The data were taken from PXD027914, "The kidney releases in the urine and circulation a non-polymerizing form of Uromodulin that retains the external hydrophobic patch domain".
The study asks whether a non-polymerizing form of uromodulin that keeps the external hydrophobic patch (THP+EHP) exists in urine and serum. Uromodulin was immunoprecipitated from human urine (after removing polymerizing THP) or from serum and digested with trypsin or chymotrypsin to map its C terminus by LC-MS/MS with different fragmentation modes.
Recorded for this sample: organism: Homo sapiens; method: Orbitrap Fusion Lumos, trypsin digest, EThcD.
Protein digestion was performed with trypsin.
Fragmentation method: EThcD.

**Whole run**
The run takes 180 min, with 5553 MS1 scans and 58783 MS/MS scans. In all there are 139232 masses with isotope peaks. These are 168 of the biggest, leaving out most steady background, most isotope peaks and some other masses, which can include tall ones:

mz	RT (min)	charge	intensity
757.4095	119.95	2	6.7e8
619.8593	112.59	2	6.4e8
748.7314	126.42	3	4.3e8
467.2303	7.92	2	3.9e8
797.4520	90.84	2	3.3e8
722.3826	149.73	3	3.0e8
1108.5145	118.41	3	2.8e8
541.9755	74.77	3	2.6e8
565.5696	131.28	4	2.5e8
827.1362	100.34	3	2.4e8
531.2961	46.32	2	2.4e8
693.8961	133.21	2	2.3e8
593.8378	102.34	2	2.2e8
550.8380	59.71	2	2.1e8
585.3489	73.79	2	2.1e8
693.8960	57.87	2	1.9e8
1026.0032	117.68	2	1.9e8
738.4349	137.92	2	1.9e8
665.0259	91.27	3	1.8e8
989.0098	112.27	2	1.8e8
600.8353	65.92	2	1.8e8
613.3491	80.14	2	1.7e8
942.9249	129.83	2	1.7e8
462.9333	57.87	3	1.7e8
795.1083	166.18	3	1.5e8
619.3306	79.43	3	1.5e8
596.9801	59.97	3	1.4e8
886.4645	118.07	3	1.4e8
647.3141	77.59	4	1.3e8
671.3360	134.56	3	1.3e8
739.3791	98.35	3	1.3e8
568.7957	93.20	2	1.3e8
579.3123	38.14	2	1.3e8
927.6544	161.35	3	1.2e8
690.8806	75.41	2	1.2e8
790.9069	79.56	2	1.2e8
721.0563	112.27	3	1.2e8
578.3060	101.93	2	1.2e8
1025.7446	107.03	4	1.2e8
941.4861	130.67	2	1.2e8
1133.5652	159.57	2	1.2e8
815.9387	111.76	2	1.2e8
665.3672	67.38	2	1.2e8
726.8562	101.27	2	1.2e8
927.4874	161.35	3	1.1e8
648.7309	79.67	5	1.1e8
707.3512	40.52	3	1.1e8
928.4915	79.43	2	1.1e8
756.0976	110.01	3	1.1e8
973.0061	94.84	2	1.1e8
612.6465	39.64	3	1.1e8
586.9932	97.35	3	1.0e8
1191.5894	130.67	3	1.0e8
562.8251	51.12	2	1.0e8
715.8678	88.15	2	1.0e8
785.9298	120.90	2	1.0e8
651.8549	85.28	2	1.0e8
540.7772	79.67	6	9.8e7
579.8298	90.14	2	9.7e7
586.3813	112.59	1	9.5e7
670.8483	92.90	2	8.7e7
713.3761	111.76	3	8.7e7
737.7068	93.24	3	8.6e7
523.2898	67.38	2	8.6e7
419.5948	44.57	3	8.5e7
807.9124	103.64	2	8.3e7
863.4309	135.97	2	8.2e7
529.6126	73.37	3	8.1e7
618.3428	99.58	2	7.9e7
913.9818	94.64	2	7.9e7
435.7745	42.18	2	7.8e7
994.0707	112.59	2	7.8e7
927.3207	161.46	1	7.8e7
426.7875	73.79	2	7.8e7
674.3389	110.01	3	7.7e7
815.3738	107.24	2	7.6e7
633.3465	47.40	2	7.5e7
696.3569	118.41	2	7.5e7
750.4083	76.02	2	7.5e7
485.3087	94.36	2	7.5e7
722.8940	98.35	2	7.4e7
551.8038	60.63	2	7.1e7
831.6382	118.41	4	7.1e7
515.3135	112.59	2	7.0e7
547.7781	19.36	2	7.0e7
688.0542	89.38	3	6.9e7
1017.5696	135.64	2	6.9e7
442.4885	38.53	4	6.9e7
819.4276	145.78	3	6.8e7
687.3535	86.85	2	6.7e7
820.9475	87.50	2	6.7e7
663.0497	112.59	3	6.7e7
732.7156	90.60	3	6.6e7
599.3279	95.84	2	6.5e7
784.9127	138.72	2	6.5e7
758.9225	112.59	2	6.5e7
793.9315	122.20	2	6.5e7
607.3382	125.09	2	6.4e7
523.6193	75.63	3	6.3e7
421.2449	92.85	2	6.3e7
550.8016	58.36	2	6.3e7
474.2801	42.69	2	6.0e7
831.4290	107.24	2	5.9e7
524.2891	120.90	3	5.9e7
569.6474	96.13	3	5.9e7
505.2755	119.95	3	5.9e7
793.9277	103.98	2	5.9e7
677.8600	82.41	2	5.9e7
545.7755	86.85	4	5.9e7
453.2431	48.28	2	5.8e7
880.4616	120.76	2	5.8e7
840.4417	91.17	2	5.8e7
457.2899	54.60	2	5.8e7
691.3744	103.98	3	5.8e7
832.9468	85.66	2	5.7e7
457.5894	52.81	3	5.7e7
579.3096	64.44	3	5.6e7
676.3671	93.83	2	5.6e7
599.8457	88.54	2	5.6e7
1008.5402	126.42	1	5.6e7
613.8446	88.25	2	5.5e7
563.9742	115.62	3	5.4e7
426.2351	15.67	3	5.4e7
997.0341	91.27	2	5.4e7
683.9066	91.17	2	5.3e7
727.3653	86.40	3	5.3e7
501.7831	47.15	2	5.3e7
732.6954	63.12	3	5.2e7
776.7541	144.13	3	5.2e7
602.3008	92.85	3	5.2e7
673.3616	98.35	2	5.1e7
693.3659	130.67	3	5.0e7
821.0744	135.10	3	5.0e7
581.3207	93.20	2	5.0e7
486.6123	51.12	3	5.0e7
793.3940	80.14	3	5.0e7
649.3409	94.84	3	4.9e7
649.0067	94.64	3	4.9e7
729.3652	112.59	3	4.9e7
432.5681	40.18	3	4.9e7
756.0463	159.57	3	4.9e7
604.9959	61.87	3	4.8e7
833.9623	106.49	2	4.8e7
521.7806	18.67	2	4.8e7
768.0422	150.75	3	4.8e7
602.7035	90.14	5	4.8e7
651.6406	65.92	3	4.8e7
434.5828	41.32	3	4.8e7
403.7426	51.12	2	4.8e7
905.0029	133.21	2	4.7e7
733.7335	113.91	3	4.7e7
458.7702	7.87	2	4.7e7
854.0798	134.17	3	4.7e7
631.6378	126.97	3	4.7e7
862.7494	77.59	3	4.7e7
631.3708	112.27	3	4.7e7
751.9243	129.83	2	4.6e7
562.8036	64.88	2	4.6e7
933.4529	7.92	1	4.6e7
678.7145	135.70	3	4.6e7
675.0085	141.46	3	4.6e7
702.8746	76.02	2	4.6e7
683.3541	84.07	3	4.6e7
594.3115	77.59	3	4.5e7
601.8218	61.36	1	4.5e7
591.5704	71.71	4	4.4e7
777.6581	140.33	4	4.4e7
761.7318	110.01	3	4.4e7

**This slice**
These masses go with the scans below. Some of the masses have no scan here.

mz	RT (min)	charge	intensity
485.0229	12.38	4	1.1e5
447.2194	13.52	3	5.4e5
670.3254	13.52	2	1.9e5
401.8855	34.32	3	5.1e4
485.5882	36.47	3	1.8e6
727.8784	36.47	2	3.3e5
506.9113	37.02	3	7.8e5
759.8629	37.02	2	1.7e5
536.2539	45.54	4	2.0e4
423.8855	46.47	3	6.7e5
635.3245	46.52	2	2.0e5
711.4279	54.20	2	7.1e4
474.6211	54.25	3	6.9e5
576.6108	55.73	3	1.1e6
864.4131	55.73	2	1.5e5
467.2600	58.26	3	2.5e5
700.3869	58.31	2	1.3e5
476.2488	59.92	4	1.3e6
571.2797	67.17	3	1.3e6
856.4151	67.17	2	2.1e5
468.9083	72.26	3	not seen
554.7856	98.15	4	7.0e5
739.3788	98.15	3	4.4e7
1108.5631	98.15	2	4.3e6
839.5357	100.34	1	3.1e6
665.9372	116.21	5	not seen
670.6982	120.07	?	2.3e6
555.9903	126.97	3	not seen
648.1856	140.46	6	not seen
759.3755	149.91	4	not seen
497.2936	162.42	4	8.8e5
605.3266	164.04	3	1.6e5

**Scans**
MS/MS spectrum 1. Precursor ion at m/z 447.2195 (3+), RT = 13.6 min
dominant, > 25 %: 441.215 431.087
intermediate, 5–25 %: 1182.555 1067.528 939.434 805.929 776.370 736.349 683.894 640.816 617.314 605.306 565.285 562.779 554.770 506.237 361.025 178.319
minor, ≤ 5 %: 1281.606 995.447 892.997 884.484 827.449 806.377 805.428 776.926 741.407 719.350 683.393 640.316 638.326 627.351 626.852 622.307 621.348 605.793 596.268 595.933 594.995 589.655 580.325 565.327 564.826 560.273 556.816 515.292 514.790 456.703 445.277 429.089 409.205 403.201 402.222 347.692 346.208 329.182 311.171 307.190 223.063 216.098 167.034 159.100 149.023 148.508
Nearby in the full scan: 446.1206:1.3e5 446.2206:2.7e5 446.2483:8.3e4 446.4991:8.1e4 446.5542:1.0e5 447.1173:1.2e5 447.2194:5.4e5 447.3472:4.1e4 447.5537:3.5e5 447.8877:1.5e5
Putative IDs:
* GGTIVC(cam)NGYKDR | confident, 99%
Ion assignments:
mz,ion
441.22,parent-18^3+
736.35,z6
506.24,y8^2+
605.31,c6
1182.56,c11
939.43,c9
1067.53,c10
562.78,y9^2+
776.37,c8
565.29,z4
554.77,z9^2+
719.35,c7
409.21,y10^3+
622.31,z5
402.22,z3
216.10,b3
456.70,y7^2+
995.45,z8
638.33,y5
445.28,c5
311.17,b4-18
329.18,b4
346.21,c4
159.10,z1

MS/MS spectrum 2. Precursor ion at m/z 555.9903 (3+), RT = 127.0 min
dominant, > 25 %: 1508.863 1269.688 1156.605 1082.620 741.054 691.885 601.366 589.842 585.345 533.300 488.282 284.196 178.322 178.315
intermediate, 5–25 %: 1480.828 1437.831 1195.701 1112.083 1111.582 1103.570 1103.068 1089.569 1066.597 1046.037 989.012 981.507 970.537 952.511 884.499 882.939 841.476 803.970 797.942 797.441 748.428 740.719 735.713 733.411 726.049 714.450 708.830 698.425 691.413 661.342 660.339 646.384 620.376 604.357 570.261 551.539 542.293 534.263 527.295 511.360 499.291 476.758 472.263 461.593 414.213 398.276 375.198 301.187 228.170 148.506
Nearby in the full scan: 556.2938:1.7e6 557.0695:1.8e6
Putative IDs:
* GILPLDSQQILIEAR | confident, 99%
Ion assignments:
mz,ion
691.89,y12^2+
1508.86,c14
488.28,y4
284.20,b3
601.37,y5
1082.62,c10
1269.69,z11
1156.61,z10
585.35,z5
511.36,c5
398.28,c4
1195.70,c11
698.43,z6
1437.83,c13
841.48,c8
748.43,y13^2+
499.29,y13^3+
301.19,y5^2+
375.20,y3
714.45,y6
472.26,z4
952.51,b9
461.59,y12^3+
1480.83,z13+1

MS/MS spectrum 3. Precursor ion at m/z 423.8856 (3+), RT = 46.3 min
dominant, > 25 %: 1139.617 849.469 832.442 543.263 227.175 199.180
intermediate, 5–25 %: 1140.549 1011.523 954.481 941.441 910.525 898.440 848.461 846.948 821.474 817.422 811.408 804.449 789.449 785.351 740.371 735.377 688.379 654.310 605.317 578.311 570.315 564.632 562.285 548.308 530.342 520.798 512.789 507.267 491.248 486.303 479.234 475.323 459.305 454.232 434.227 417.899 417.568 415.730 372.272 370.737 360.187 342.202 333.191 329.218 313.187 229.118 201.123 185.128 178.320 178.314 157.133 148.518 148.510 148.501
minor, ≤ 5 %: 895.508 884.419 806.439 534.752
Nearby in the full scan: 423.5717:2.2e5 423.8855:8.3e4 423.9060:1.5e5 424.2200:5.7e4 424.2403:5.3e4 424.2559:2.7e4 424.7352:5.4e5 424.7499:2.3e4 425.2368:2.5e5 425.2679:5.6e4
Putative IDs:
* ALQGVMAEHWK | confident, 99%
Ion assignments:
mz,ion
543.26,y9^2+
479.23,y8^2+
941.44,z8
817.42,c8
157.13,a2
185.13,b2
654.31,z5
785.35,z6
486.30,c5
313.19,b3
454.23,z3
688.38,c7
1140.55,c10
954.48,c9
333.19,y2
534.75,y9-17^2+
884.42,z7

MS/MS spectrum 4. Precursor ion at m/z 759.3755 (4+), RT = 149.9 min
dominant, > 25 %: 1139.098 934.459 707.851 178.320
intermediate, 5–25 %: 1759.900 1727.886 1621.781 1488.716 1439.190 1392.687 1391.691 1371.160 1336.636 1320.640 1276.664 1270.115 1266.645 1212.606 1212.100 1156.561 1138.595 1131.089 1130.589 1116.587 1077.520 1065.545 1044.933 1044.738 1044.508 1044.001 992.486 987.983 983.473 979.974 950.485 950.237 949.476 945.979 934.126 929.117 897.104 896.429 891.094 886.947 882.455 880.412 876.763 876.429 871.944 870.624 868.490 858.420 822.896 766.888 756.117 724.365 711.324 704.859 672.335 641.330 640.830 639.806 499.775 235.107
Putative IDs:
* SFLDPFQPQKADETAFWQGVLDTTHR | confident, 99%
Ion assignments:
mz,ion
707.85,z12^2+
934.46,y24^3+ isotope
1439.19,c25^2+
1621.78,c14
1156.56,z20^2+
822.90,z14^2+
1212.61,y10
934.13,y24^3+
1276.66,c11
880.41,z15^2+
891.09,z23^3+
724.37,c6
979.97,z17^2+
1044.51,z18^2+ isotope
1392.69,c12 isotope
672.34,z11^2+
987.98,y17^2+
1212.10,c21^2+
1391.69,c12
235.11,b2
1044.00,z18^2+
949.48,c8
882.46,z8
896.43,y23^3+

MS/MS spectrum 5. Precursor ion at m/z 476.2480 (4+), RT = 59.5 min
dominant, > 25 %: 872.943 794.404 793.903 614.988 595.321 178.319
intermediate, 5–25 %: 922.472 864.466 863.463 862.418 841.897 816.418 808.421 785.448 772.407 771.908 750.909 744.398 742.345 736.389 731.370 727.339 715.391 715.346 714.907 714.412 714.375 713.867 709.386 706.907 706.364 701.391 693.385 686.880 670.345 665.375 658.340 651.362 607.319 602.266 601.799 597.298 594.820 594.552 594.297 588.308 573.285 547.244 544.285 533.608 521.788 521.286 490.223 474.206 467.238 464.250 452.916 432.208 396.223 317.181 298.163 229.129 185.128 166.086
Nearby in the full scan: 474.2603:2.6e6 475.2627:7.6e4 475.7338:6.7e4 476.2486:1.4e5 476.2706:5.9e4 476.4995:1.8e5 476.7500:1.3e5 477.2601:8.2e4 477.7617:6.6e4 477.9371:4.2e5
Putative IDs:
* LADDRLDKPFLAGADER | confident, 99%
Ion assignments:
mz,ion
872.94,c16^2+
794.40,z14^2+ isotope
595.32,c10^2+ isotope
793.90,z14^2+
594.82,c10^2+
715.39,c13^2+
750.91,c14^2+
588.31,c5
658.34,z12^2+
808.42,c15^2+
816.42,c7
544.29,z10^2+
736.39,z13^2+
651.36,c11^2+
573.29,y15^3+
547.24,y5
715.35,z7
701.39,c6
432.21,c4
317.18,c3
185.13,b2
474.21,z4
521.79,c9^2+ isotope
686.88,c12^2+
533.61,b15^3+
490.22,y4
862.42,z8
521.29,c9^2+
744.40,y13^2+
601.80,z11^2+
731.37,y7
602.27,z6
464.25,b8^2+

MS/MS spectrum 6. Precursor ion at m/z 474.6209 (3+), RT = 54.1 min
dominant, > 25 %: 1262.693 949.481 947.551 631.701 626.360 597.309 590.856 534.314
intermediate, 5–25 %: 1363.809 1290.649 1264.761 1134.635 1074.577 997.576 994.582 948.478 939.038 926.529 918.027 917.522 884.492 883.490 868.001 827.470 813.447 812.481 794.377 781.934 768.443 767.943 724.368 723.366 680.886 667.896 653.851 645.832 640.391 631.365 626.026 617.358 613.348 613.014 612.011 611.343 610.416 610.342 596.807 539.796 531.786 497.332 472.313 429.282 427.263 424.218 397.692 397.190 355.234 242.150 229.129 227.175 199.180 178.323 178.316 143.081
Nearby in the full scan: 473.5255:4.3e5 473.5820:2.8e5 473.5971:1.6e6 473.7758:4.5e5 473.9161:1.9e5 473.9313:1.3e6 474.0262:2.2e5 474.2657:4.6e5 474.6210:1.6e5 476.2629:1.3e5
Putative IDs:
* AAVIGEPTGLKPIR | confident, 99%
Ion assignments:
mz,ion
590.86,y11^2+
534.31,y10^2+
926.53,c10
994.58,z9
427.26,y12^3+
1264.76,c13
640.39,y12^2+
242.15,b3
429.28,c5
355.23,b4
497.33,z4
813.45,c9
667.90,z13^2+
610.42,z5
143.08,b2

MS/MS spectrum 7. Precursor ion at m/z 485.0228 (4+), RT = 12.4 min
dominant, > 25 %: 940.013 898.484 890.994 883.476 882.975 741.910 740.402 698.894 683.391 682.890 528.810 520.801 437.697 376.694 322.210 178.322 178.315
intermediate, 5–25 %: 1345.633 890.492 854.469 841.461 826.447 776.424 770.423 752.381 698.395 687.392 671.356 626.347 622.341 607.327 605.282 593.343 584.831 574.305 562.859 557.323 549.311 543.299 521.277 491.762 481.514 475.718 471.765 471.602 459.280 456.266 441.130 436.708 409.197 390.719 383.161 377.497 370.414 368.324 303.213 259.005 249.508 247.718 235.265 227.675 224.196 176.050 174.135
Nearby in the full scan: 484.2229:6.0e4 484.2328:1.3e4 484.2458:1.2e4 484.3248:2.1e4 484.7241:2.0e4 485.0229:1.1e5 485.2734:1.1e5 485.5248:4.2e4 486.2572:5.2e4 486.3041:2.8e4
Putative IDs:
* RGPQSQVAGKPQLDATKR | confident, 99%
Ion assignments:
mz,ion
883.48,z17^2+ isotope
882.98,z17^2+
683.39,c13^2+ isotope
528.81,y9^2+
740.40,c14^2+
898.48,c9
741.91,z14^2+
520.80,z9^2+
682.89,c13^2+
671.36,c6
584.83,z11^2+
574.31,z5
174.14,c1
456.27,c4
543.30,c5
841.46,c8
854.47,z16^2+
770.42,c7
698.40,z13^2+
687.39,z6
826.45,c16^2+
890.49,c17^2+
557.32,y10^2+
549.31,z10^2+
459.28,z4
626.35,c12^2+
303.21,y2

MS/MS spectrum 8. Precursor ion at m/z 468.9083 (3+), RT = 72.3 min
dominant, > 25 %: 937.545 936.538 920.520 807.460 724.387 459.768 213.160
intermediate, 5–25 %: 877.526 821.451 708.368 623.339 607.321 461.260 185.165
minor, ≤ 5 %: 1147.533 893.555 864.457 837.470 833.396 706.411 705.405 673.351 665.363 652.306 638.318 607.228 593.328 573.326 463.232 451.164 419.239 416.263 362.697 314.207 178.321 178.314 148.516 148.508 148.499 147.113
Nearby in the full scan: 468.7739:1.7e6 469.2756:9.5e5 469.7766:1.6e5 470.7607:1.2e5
Putative IDs:
* WC(cam)DQLIAGWKK | probable, 90%
Ion assignments:
mz,ion
638.32,c10^2+
1147.53,c9
463.23,parent-17^3+
573.33,z5
833.40,c6
607.23,c4
147.11,y1
Likely also present: VLTFDLTK (2+, m/z 468.77): b2 213.16, b3 314.21, y5 623.34, y6 724.39, y7 837.47

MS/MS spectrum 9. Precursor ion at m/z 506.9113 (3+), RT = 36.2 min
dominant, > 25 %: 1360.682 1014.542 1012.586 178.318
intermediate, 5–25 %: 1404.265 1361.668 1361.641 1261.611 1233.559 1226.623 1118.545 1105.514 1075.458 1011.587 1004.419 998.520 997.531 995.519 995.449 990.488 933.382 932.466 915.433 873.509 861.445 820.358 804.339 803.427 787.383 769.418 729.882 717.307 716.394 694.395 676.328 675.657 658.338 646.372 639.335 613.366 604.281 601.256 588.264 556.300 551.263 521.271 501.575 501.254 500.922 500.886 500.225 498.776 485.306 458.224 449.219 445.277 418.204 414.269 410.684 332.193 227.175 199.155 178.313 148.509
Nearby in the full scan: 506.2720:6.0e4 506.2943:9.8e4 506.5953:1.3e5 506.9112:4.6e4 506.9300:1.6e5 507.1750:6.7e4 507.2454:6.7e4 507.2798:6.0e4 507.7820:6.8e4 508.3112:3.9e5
Putative IDs:
* EKGLAAESEWDQR | confident, 99%
Ion assignments:
mz,ion
803.43,c8
1361.64,c12
604.28,y4
804.34,z6
458.22,b9^2+
1118.55,c10
716.39,c7
551.26,b10^2+
717.31,z5
445.28,c4
332.19,c3
418.20,y3
933.38,z7
588.26,z4
820.36,y6
449.22,b9-18^2+
932.47,c9
410.68,y6^2+
915.43,b9
1004.42,z8
1075.46,z9

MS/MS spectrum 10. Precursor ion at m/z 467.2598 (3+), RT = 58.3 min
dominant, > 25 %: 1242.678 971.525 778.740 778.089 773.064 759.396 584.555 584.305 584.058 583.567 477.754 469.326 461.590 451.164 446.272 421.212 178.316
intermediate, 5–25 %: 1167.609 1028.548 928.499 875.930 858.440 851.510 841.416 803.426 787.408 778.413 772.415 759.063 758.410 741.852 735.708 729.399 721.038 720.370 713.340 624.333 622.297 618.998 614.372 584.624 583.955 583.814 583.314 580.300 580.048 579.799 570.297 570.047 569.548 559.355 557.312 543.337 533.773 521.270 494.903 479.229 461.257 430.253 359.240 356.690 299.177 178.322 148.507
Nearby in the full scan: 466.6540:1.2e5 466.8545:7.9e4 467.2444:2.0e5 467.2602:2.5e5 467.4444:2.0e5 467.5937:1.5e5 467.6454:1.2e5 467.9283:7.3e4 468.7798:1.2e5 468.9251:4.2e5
Putative IDs:
* RAQLQDELSALR | confident, 99%
Ion assignments:
mz,ion
446.27,y4
971.53,c8
477.75,b8^2+
461.59,parent-18^3+ isotope
421.21,b7^2+
1242.68,c11
559.36,y5
858.44,c7
841.42,b7
461.26,parent-18^3+
803.43,y7
299.18,b5^2+
614.37,c5
729.40,c6
430.25,z4
359.24,y3
521.27,b9^2+
543.34,z5
1028.55,z9
787.41,z7
356.69,b6^2+

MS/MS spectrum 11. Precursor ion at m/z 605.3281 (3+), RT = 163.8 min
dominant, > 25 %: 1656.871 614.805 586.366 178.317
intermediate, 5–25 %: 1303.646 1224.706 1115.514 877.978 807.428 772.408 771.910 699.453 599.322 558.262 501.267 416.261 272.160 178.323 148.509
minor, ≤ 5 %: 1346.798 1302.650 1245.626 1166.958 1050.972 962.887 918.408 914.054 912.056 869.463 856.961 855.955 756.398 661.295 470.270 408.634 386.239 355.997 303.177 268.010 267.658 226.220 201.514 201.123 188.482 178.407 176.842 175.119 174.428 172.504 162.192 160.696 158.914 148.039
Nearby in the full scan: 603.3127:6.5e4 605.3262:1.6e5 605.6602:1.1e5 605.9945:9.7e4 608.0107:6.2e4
Putative IDs:
* SLAPDC(cam)AWTLLGLIQR | confident, 99%
Ion assignments:
mz,ion
1656.87,c15
586.37,y5
501.27,c5
807.43,y14^2+
599.32,parent-18^3+
1115.51,b10
772.41,y13^2+ isotope
771.91,y13^2+
416.26,y3
1303.65,c12 isotope
272.16,b3
699.45,y6
1302.65,c12
201.12,b2
303.18,y2
175.12,y1
1245.63,c11
918.41,c8
661.30,c6
386.24,c4
855.96,z15^2+

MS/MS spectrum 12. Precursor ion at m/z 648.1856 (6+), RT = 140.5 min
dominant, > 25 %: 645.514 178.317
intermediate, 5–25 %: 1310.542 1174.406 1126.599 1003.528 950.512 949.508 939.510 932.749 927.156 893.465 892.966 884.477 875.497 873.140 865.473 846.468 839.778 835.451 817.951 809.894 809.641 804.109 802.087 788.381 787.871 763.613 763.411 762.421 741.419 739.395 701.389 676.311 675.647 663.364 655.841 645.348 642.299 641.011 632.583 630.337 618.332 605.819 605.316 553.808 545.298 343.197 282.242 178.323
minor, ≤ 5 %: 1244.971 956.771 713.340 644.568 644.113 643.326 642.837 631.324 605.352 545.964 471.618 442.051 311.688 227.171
Putative IDs:
* QMGVPVHINIEEIRKPELDGMLVAQSVAQQLERR | probable, 90%
Ion assignments:
mz,ion
645.51,parent-17^6+ isotope
645.35,parent-17^6+
884.48,z7
739.40,c13^2+
553.81,c10^2+
1126.60,z20^2+
741.42,z13^2+
545.30,b10^2+
839.78,c22^3+
343.20,z5^2+
802.09,c21^3+
618.33,c11^2+
663.36,c17^3+
927.16,z24^3+
835.45,z15^2+
892.97,z16^2+
949.51,z17^2+
846.47,y22^3+

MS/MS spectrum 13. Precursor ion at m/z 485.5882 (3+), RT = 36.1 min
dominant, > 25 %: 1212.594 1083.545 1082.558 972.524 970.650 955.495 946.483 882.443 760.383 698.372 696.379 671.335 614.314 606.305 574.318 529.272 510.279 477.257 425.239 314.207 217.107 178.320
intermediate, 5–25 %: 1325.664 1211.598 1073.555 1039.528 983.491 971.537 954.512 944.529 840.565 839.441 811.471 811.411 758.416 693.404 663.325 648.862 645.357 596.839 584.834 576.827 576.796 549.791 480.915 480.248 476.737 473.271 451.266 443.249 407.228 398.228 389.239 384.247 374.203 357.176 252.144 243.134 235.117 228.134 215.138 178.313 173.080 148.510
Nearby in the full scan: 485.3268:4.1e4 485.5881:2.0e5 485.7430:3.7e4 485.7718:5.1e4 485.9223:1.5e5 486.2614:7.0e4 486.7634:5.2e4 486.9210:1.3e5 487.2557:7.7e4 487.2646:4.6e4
Putative IDs:
* INEVTADSVHEIK | confident, 99%
Ion assignments:
mz,ion
760.38,c7
1083.55,c10
696.38,z6
946.48,c9
606.31,z11^2+
574.32,c5
614.31,y11^2+
510.28,z4
1212.59,c11
1082.56,z10
882.44,z8
671.34,y12^2+
645.36,c6
374.20,c3
1325.66,c12
811.41,z7
389.24,y3
228.13,b2
983.49,z9
473.27,c4
215.14,internal EI-28
549.79,y10^2+
357.18,b3
243.13,internal EI
1211.60,z11

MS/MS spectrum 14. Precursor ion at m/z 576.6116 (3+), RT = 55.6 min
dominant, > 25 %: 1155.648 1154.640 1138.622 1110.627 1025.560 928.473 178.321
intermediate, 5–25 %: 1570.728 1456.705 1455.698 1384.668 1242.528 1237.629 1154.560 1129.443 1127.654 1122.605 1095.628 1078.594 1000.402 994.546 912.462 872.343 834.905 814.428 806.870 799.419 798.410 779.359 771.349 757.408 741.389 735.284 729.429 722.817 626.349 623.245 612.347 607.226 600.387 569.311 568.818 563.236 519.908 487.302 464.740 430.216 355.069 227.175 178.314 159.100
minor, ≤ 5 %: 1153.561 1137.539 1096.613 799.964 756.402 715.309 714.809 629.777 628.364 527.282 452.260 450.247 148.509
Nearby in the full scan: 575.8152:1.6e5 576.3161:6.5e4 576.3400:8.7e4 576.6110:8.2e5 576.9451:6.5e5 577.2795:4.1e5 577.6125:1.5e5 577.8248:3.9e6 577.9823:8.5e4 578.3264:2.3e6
Putative IDs:
* VALWLEQHQDM(ox)ADR | confident, 99%
Ion assignments:
mz,ion
1570.73,c13
729.43,c6
722.82,y11^2+
1122.61,c9
1000.40,z8
994.55,c8
1237.63,c10
1242.53,z10
735.28,z6
872.34,z7
1129.44,z9
159.10,z1
487.30,c4
1384.67,c11
1456.71,c12 isotope
771.35,z12^2+
1455.70,c12
779.36,y12^2+
806.87,z13^2+
519.91,y12^3+
600.39,c5
607.23,z5
623.25,y5
629.78,y10^2+
715.31,z11^2+ isotope
714.81,z11^2+
452.26,b4-18

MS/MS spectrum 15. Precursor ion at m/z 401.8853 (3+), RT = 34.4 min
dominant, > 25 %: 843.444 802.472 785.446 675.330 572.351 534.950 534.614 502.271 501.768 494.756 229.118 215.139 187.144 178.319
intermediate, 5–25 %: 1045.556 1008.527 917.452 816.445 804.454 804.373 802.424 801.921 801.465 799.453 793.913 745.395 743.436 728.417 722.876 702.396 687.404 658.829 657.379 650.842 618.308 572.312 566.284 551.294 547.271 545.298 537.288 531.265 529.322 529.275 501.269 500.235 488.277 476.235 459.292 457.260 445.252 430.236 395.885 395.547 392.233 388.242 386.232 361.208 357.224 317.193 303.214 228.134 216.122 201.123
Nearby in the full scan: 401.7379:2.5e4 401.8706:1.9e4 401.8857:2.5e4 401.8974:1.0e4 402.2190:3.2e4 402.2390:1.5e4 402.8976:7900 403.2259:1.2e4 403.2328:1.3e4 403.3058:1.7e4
Putative IDs: no confident match

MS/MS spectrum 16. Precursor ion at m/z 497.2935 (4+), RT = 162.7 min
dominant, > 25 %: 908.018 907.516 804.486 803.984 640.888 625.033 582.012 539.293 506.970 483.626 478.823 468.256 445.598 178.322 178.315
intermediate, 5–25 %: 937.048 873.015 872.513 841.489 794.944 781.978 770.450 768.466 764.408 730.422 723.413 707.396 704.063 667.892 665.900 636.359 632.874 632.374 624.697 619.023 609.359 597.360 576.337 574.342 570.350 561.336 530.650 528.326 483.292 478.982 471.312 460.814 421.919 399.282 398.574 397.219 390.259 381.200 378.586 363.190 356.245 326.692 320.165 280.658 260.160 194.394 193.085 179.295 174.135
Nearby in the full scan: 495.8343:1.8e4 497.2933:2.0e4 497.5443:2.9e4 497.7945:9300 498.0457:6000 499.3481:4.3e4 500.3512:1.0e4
Putative IDs:
* RKPEELALAIAAAIAAHAGL | possible, 50%
* RKPEELALAIAAAIAAHAGI | possible, 50%
Ion assignments for the leading candidate:
mz,ion
908.02,z19^2+ isotope
804.49,c16^2+ isotope
907.52,z19^2+
803.98,c16^2+
582.01,c17^3+
445.60,b13^3+
506.97,b15^3+
539.29,y6
483.63,b14^3+ isotope
640.89,c12^2+
625.03,c19^3+ isotope
468.26,y5
483.29,b14^3+
528.33,c4
794.94,z17^2+
667.89,b13^2+
770.45,c6
624.70,c19^3+
421.92,b12^3+
399.28,c3
730.42,z16^2+
619.02,b19^3+
873.02,c17^2+ isotope
768.47,c15^2+
397.22,y4
665.90,z15^2+
609.36,z14^2+
841.49,c7
561.34,b10^2+
872.51,c17^2+
576.34,b17^3+
174.14,c1
707.40,z8
381.20,z4
723.41,y8
632.87,b12^2+ isotope
632.37,b12^2+
636.36,z7
530.65,b16^3+
260.16,y3
326.69,y7^2+

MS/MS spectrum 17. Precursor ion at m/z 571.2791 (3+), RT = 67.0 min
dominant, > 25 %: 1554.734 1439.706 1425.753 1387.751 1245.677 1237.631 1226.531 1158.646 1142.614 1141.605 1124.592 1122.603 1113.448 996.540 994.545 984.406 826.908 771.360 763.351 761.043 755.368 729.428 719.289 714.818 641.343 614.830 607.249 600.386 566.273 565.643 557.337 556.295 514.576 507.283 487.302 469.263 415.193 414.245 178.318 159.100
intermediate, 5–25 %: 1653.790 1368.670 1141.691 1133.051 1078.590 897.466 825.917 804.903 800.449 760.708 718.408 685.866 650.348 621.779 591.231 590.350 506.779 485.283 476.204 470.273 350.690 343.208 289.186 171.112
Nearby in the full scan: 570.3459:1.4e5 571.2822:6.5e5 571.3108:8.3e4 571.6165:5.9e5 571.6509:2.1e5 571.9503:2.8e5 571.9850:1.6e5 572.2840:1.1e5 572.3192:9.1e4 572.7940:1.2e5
Against scan 14, the neutral mass is about 16.00 Da lighter. The peaks in common include scan 14's c4, c5, c6, c8, c9, c10 and z1. Shifted by that mass, divided by the ion's charge: scan 14's c11 to 1368.67, c12 to 1439.71, c13 to 1554.73, y5 to 607.25, y10^2+ to 621.78.
Putative IDs:
* VALWLEQHQDMADR | confident, 99%
Ion assignments:
mz,ion
984.41,z8
1554.73,c13
994.55,c8
729.43,c6
719.29,z6
1122.60,c9
714.82,y11^2+
1237.63,c10
771.36,y12^2+
1113.45,z9
1226.53,z10
600.39,c5
763.35,z12^2+
487.30,c4
514.58,y12^3+
159.10,z1
1439.71,c12
607.25,y5
591.23,z5
621.78,y10^2+
470.27,b4
171.11,b2
1368.67,c11
476.20,z4
Likely also present: TGITVTQVNVQSAAAPR (3+, m/z 571.65): y3 343.21, y4 414.25, y5 485.28, b8 800.45

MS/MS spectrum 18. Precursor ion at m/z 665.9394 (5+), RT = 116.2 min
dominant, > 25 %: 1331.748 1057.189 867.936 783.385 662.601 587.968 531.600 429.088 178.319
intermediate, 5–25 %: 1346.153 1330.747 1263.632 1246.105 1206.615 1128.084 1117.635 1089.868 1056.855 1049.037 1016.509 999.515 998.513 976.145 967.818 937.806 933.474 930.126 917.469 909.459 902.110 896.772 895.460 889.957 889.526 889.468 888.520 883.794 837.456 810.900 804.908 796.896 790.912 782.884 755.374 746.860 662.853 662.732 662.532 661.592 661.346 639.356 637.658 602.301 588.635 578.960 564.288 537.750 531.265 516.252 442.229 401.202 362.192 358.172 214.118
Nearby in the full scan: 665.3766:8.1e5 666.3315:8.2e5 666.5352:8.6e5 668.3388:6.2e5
Putative IDs:
* HQSGIVTPRPAC(cam)GMVVAFDVLASDREDLER | probable, 90%
Ion assignments:
mz,ion
1057.19,c29^3+ isotope
867.94,y15^2+
587.97,b17^3+
783.39,y13^2+ isotope
531.60,b15^3+ isotope
639.36,c6
755.37,c14^2+
782.88,y13^2+
564.29,b16^3+
837.46,c8
1056.86,c29^3+
531.27,b15^3+
937.81,c26^3+
896.77,z24^3+
909.46,z16^2+
902.11,y24^3+
917.47,y16^2+
976.15,c27^3+
662.73,parent-17^5+ isotope
804.91,c15^2+
662.53,parent-17^5+
401.20,z6^2+
578.96,y15^3+
746.86,b14^2+
362.19,b7^2+
537.75,z9^2+
602.30,y10^2+
889.96,c17^2+
1263.63,c24^2+
661.35,c12^2+
1246.11,b24-18^2+
516.25,z4

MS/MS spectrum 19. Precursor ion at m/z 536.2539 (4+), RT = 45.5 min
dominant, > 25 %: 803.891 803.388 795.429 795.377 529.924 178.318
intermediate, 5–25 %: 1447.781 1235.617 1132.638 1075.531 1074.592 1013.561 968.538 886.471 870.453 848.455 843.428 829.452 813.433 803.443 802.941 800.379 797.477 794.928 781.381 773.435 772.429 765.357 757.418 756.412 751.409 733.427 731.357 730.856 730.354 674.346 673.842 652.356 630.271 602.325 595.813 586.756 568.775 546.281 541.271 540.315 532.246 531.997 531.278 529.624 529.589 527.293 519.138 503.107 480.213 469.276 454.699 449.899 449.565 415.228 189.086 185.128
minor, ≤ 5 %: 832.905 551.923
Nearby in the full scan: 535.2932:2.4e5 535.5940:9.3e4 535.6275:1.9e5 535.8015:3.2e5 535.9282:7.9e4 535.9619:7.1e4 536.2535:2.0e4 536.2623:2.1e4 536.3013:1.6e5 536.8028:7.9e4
Putative IDs:
* HMHGFGSHTYSLINAQGER | unlikely, 30%
Ion assignments:
mz,ion
731.36,z13^2+ 2nd isotope
730.86,z13^2+ isotope
532.00,parent-17^4+
730.35,z13^2+
454.70,c8^2+
586.76,c10^2+
800.38,c14^2+
1235.62,z11
480.21,c4
532.25,parent-17^4+ isotope
630.27,c11^2+
551.92,b15^3+
Likely also present: ALGGGIAIQDR (2+, m/z 535.80): b2 185.13, b6 469.28, b7 540.32, y5 602.33, y7 772.43, y8 829.45, y9 886.47

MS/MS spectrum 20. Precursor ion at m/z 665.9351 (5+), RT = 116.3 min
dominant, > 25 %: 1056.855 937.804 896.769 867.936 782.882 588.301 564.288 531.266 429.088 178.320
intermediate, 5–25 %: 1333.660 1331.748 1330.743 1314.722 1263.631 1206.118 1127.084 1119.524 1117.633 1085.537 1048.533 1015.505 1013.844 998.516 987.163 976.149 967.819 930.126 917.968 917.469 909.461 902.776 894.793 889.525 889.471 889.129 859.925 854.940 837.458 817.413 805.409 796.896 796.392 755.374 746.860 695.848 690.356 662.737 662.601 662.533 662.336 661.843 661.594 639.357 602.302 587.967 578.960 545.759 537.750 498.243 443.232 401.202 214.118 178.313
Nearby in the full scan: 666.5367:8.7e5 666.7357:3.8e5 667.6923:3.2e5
The same precursor as scan 18 and at about the same time. The peaks in common include scan 18's y13^2+, y15^2+, y15^3+, y16^2+, z6^2+, z9^2+, z16^2+ and z24^3+.
Putative IDs:
* HQSGIVTPRPAC(cam)GMVVAFDVLASDREDLER | confident, 99%
Ion assignments:
mz,ion
867.94,y15^2+
782.88,y13^2+
1056.86,c29^3+
937.80,c26^3+
564.29,b16^3+
531.27,b15^3+
588.30,b17^3+ isotope
896.77,z24^3+
639.36,c6
587.97,b17^3+
909.46,z16^2+
837.46,c8
578.96,y15^3+
755.37,c14^2+
662.53,parent-17^5+
602.30,y10^2+
746.86,b14^2+
976.15,c27^3+
662.34,parent-18^5+
1263.63,c24^2+
662.74,parent-17^5+ isotope
401.20,z6^2+
1015.51,z28^3+
859.93,z15^2+
796.39,b15^2+
917.97,y16^2+ isotope
894.79,c25^3+
1206.12,c23^2+
817.41,y6
1013.84,c28^3+
498.24,b14^3+
545.76,y9^2+
537.75,z9^2+
917.47,y16^2+
1127.08,c21^2+

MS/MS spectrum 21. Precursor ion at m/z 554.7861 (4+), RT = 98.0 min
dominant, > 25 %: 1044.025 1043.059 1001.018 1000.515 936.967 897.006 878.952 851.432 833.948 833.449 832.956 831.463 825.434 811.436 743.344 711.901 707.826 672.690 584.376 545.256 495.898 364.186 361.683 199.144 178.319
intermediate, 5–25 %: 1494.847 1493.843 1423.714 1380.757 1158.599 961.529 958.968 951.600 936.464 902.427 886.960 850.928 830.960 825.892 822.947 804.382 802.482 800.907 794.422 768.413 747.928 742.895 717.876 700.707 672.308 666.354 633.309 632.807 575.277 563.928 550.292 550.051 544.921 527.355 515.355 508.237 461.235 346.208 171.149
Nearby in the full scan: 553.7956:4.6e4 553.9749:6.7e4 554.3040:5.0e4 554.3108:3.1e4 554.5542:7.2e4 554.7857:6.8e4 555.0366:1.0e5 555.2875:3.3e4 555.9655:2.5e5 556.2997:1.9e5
Putative IDs:
* AEKDNASADIGDVGAAFGPIAVK | confident, 99%
Ion assignments:
mz,ion
672.69,y21^3+
1001.02,z21^2+ isotope
1044.03,c22^2+
584.38,y6
1000.52,z21^2+
545.26,c11^2+
936.97,z20^2+ isotope
743.34,b16^2+
878.95,z19^2+
707.83,b15^2+
461.24,c4
527.36,y5
346.21,c3
936.46,z20^2+
804.38,c8
958.97,c20^2+
575.28,c5
742.90,z16^2+
902.43,c19^2+
508.24,b10^2+
802.48,y8
672.31,b14^2+
886.96,y19^2+
794.42,y17^2+

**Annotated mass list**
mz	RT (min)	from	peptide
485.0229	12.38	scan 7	RGPQSQVAGKPQLDATKR
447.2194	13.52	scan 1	GGTIVC(cam)NGYKDR
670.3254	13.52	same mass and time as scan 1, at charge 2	GGTIVC(cam)NGYKDR
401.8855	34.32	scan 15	unlabelled
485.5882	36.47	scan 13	INEVTADSVHEIK
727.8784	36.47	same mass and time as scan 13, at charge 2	INEVTADSVHEIK
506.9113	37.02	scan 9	EKGLAAESEWDQR
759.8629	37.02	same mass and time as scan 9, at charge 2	EKGLAAESEWDQR
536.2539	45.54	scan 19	HMHGFGSHTYSLINAQGER (only a guess)
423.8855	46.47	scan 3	ALQGVMAEHWK
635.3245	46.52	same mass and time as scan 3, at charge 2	ALQGVMAEHWK
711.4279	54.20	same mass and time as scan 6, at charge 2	AAVIGEPTGLKPIR
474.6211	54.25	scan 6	AAVIGEPTGLKPIR
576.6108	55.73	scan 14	VALWLEQHQDM(ox)ADR
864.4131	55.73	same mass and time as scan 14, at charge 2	VALWLEQHQDM(ox)ADR
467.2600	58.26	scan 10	RAQLQDELSALR
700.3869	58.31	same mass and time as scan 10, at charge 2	RAQLQDELSALR
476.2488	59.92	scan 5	LADDRLDKPFLAGADER
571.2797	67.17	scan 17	VALWLEQHQDMADR
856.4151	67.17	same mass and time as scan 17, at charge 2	VALWLEQHQDMADR
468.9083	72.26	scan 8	WC(cam)DQLIAGWKK
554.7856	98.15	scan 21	AEKDNASADIGDVGAAFGPIAVK
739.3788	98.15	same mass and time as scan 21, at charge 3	AEKDNASADIGDVGAAFGPIAVK
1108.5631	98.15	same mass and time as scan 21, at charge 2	AEKDNASADIGDVGAAFGPIAVK
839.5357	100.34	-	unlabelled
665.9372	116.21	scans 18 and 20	HQSGIVTPRPAC(cam)GMVVAFDVLASDREDLER
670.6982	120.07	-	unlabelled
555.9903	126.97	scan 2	GILPLDSQQILIEAR
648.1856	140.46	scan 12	QMGVPVHINIEEIRKPELDGMLVAQSVAQQLERR
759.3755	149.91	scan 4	SFLDPFQPQKADETAFWQGVLDTTHR
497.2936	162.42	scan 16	RKPEELALAIAAAIAAHAGL (I or L uncertain)
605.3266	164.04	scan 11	SLAPDC(cam)AWTLLGLIQR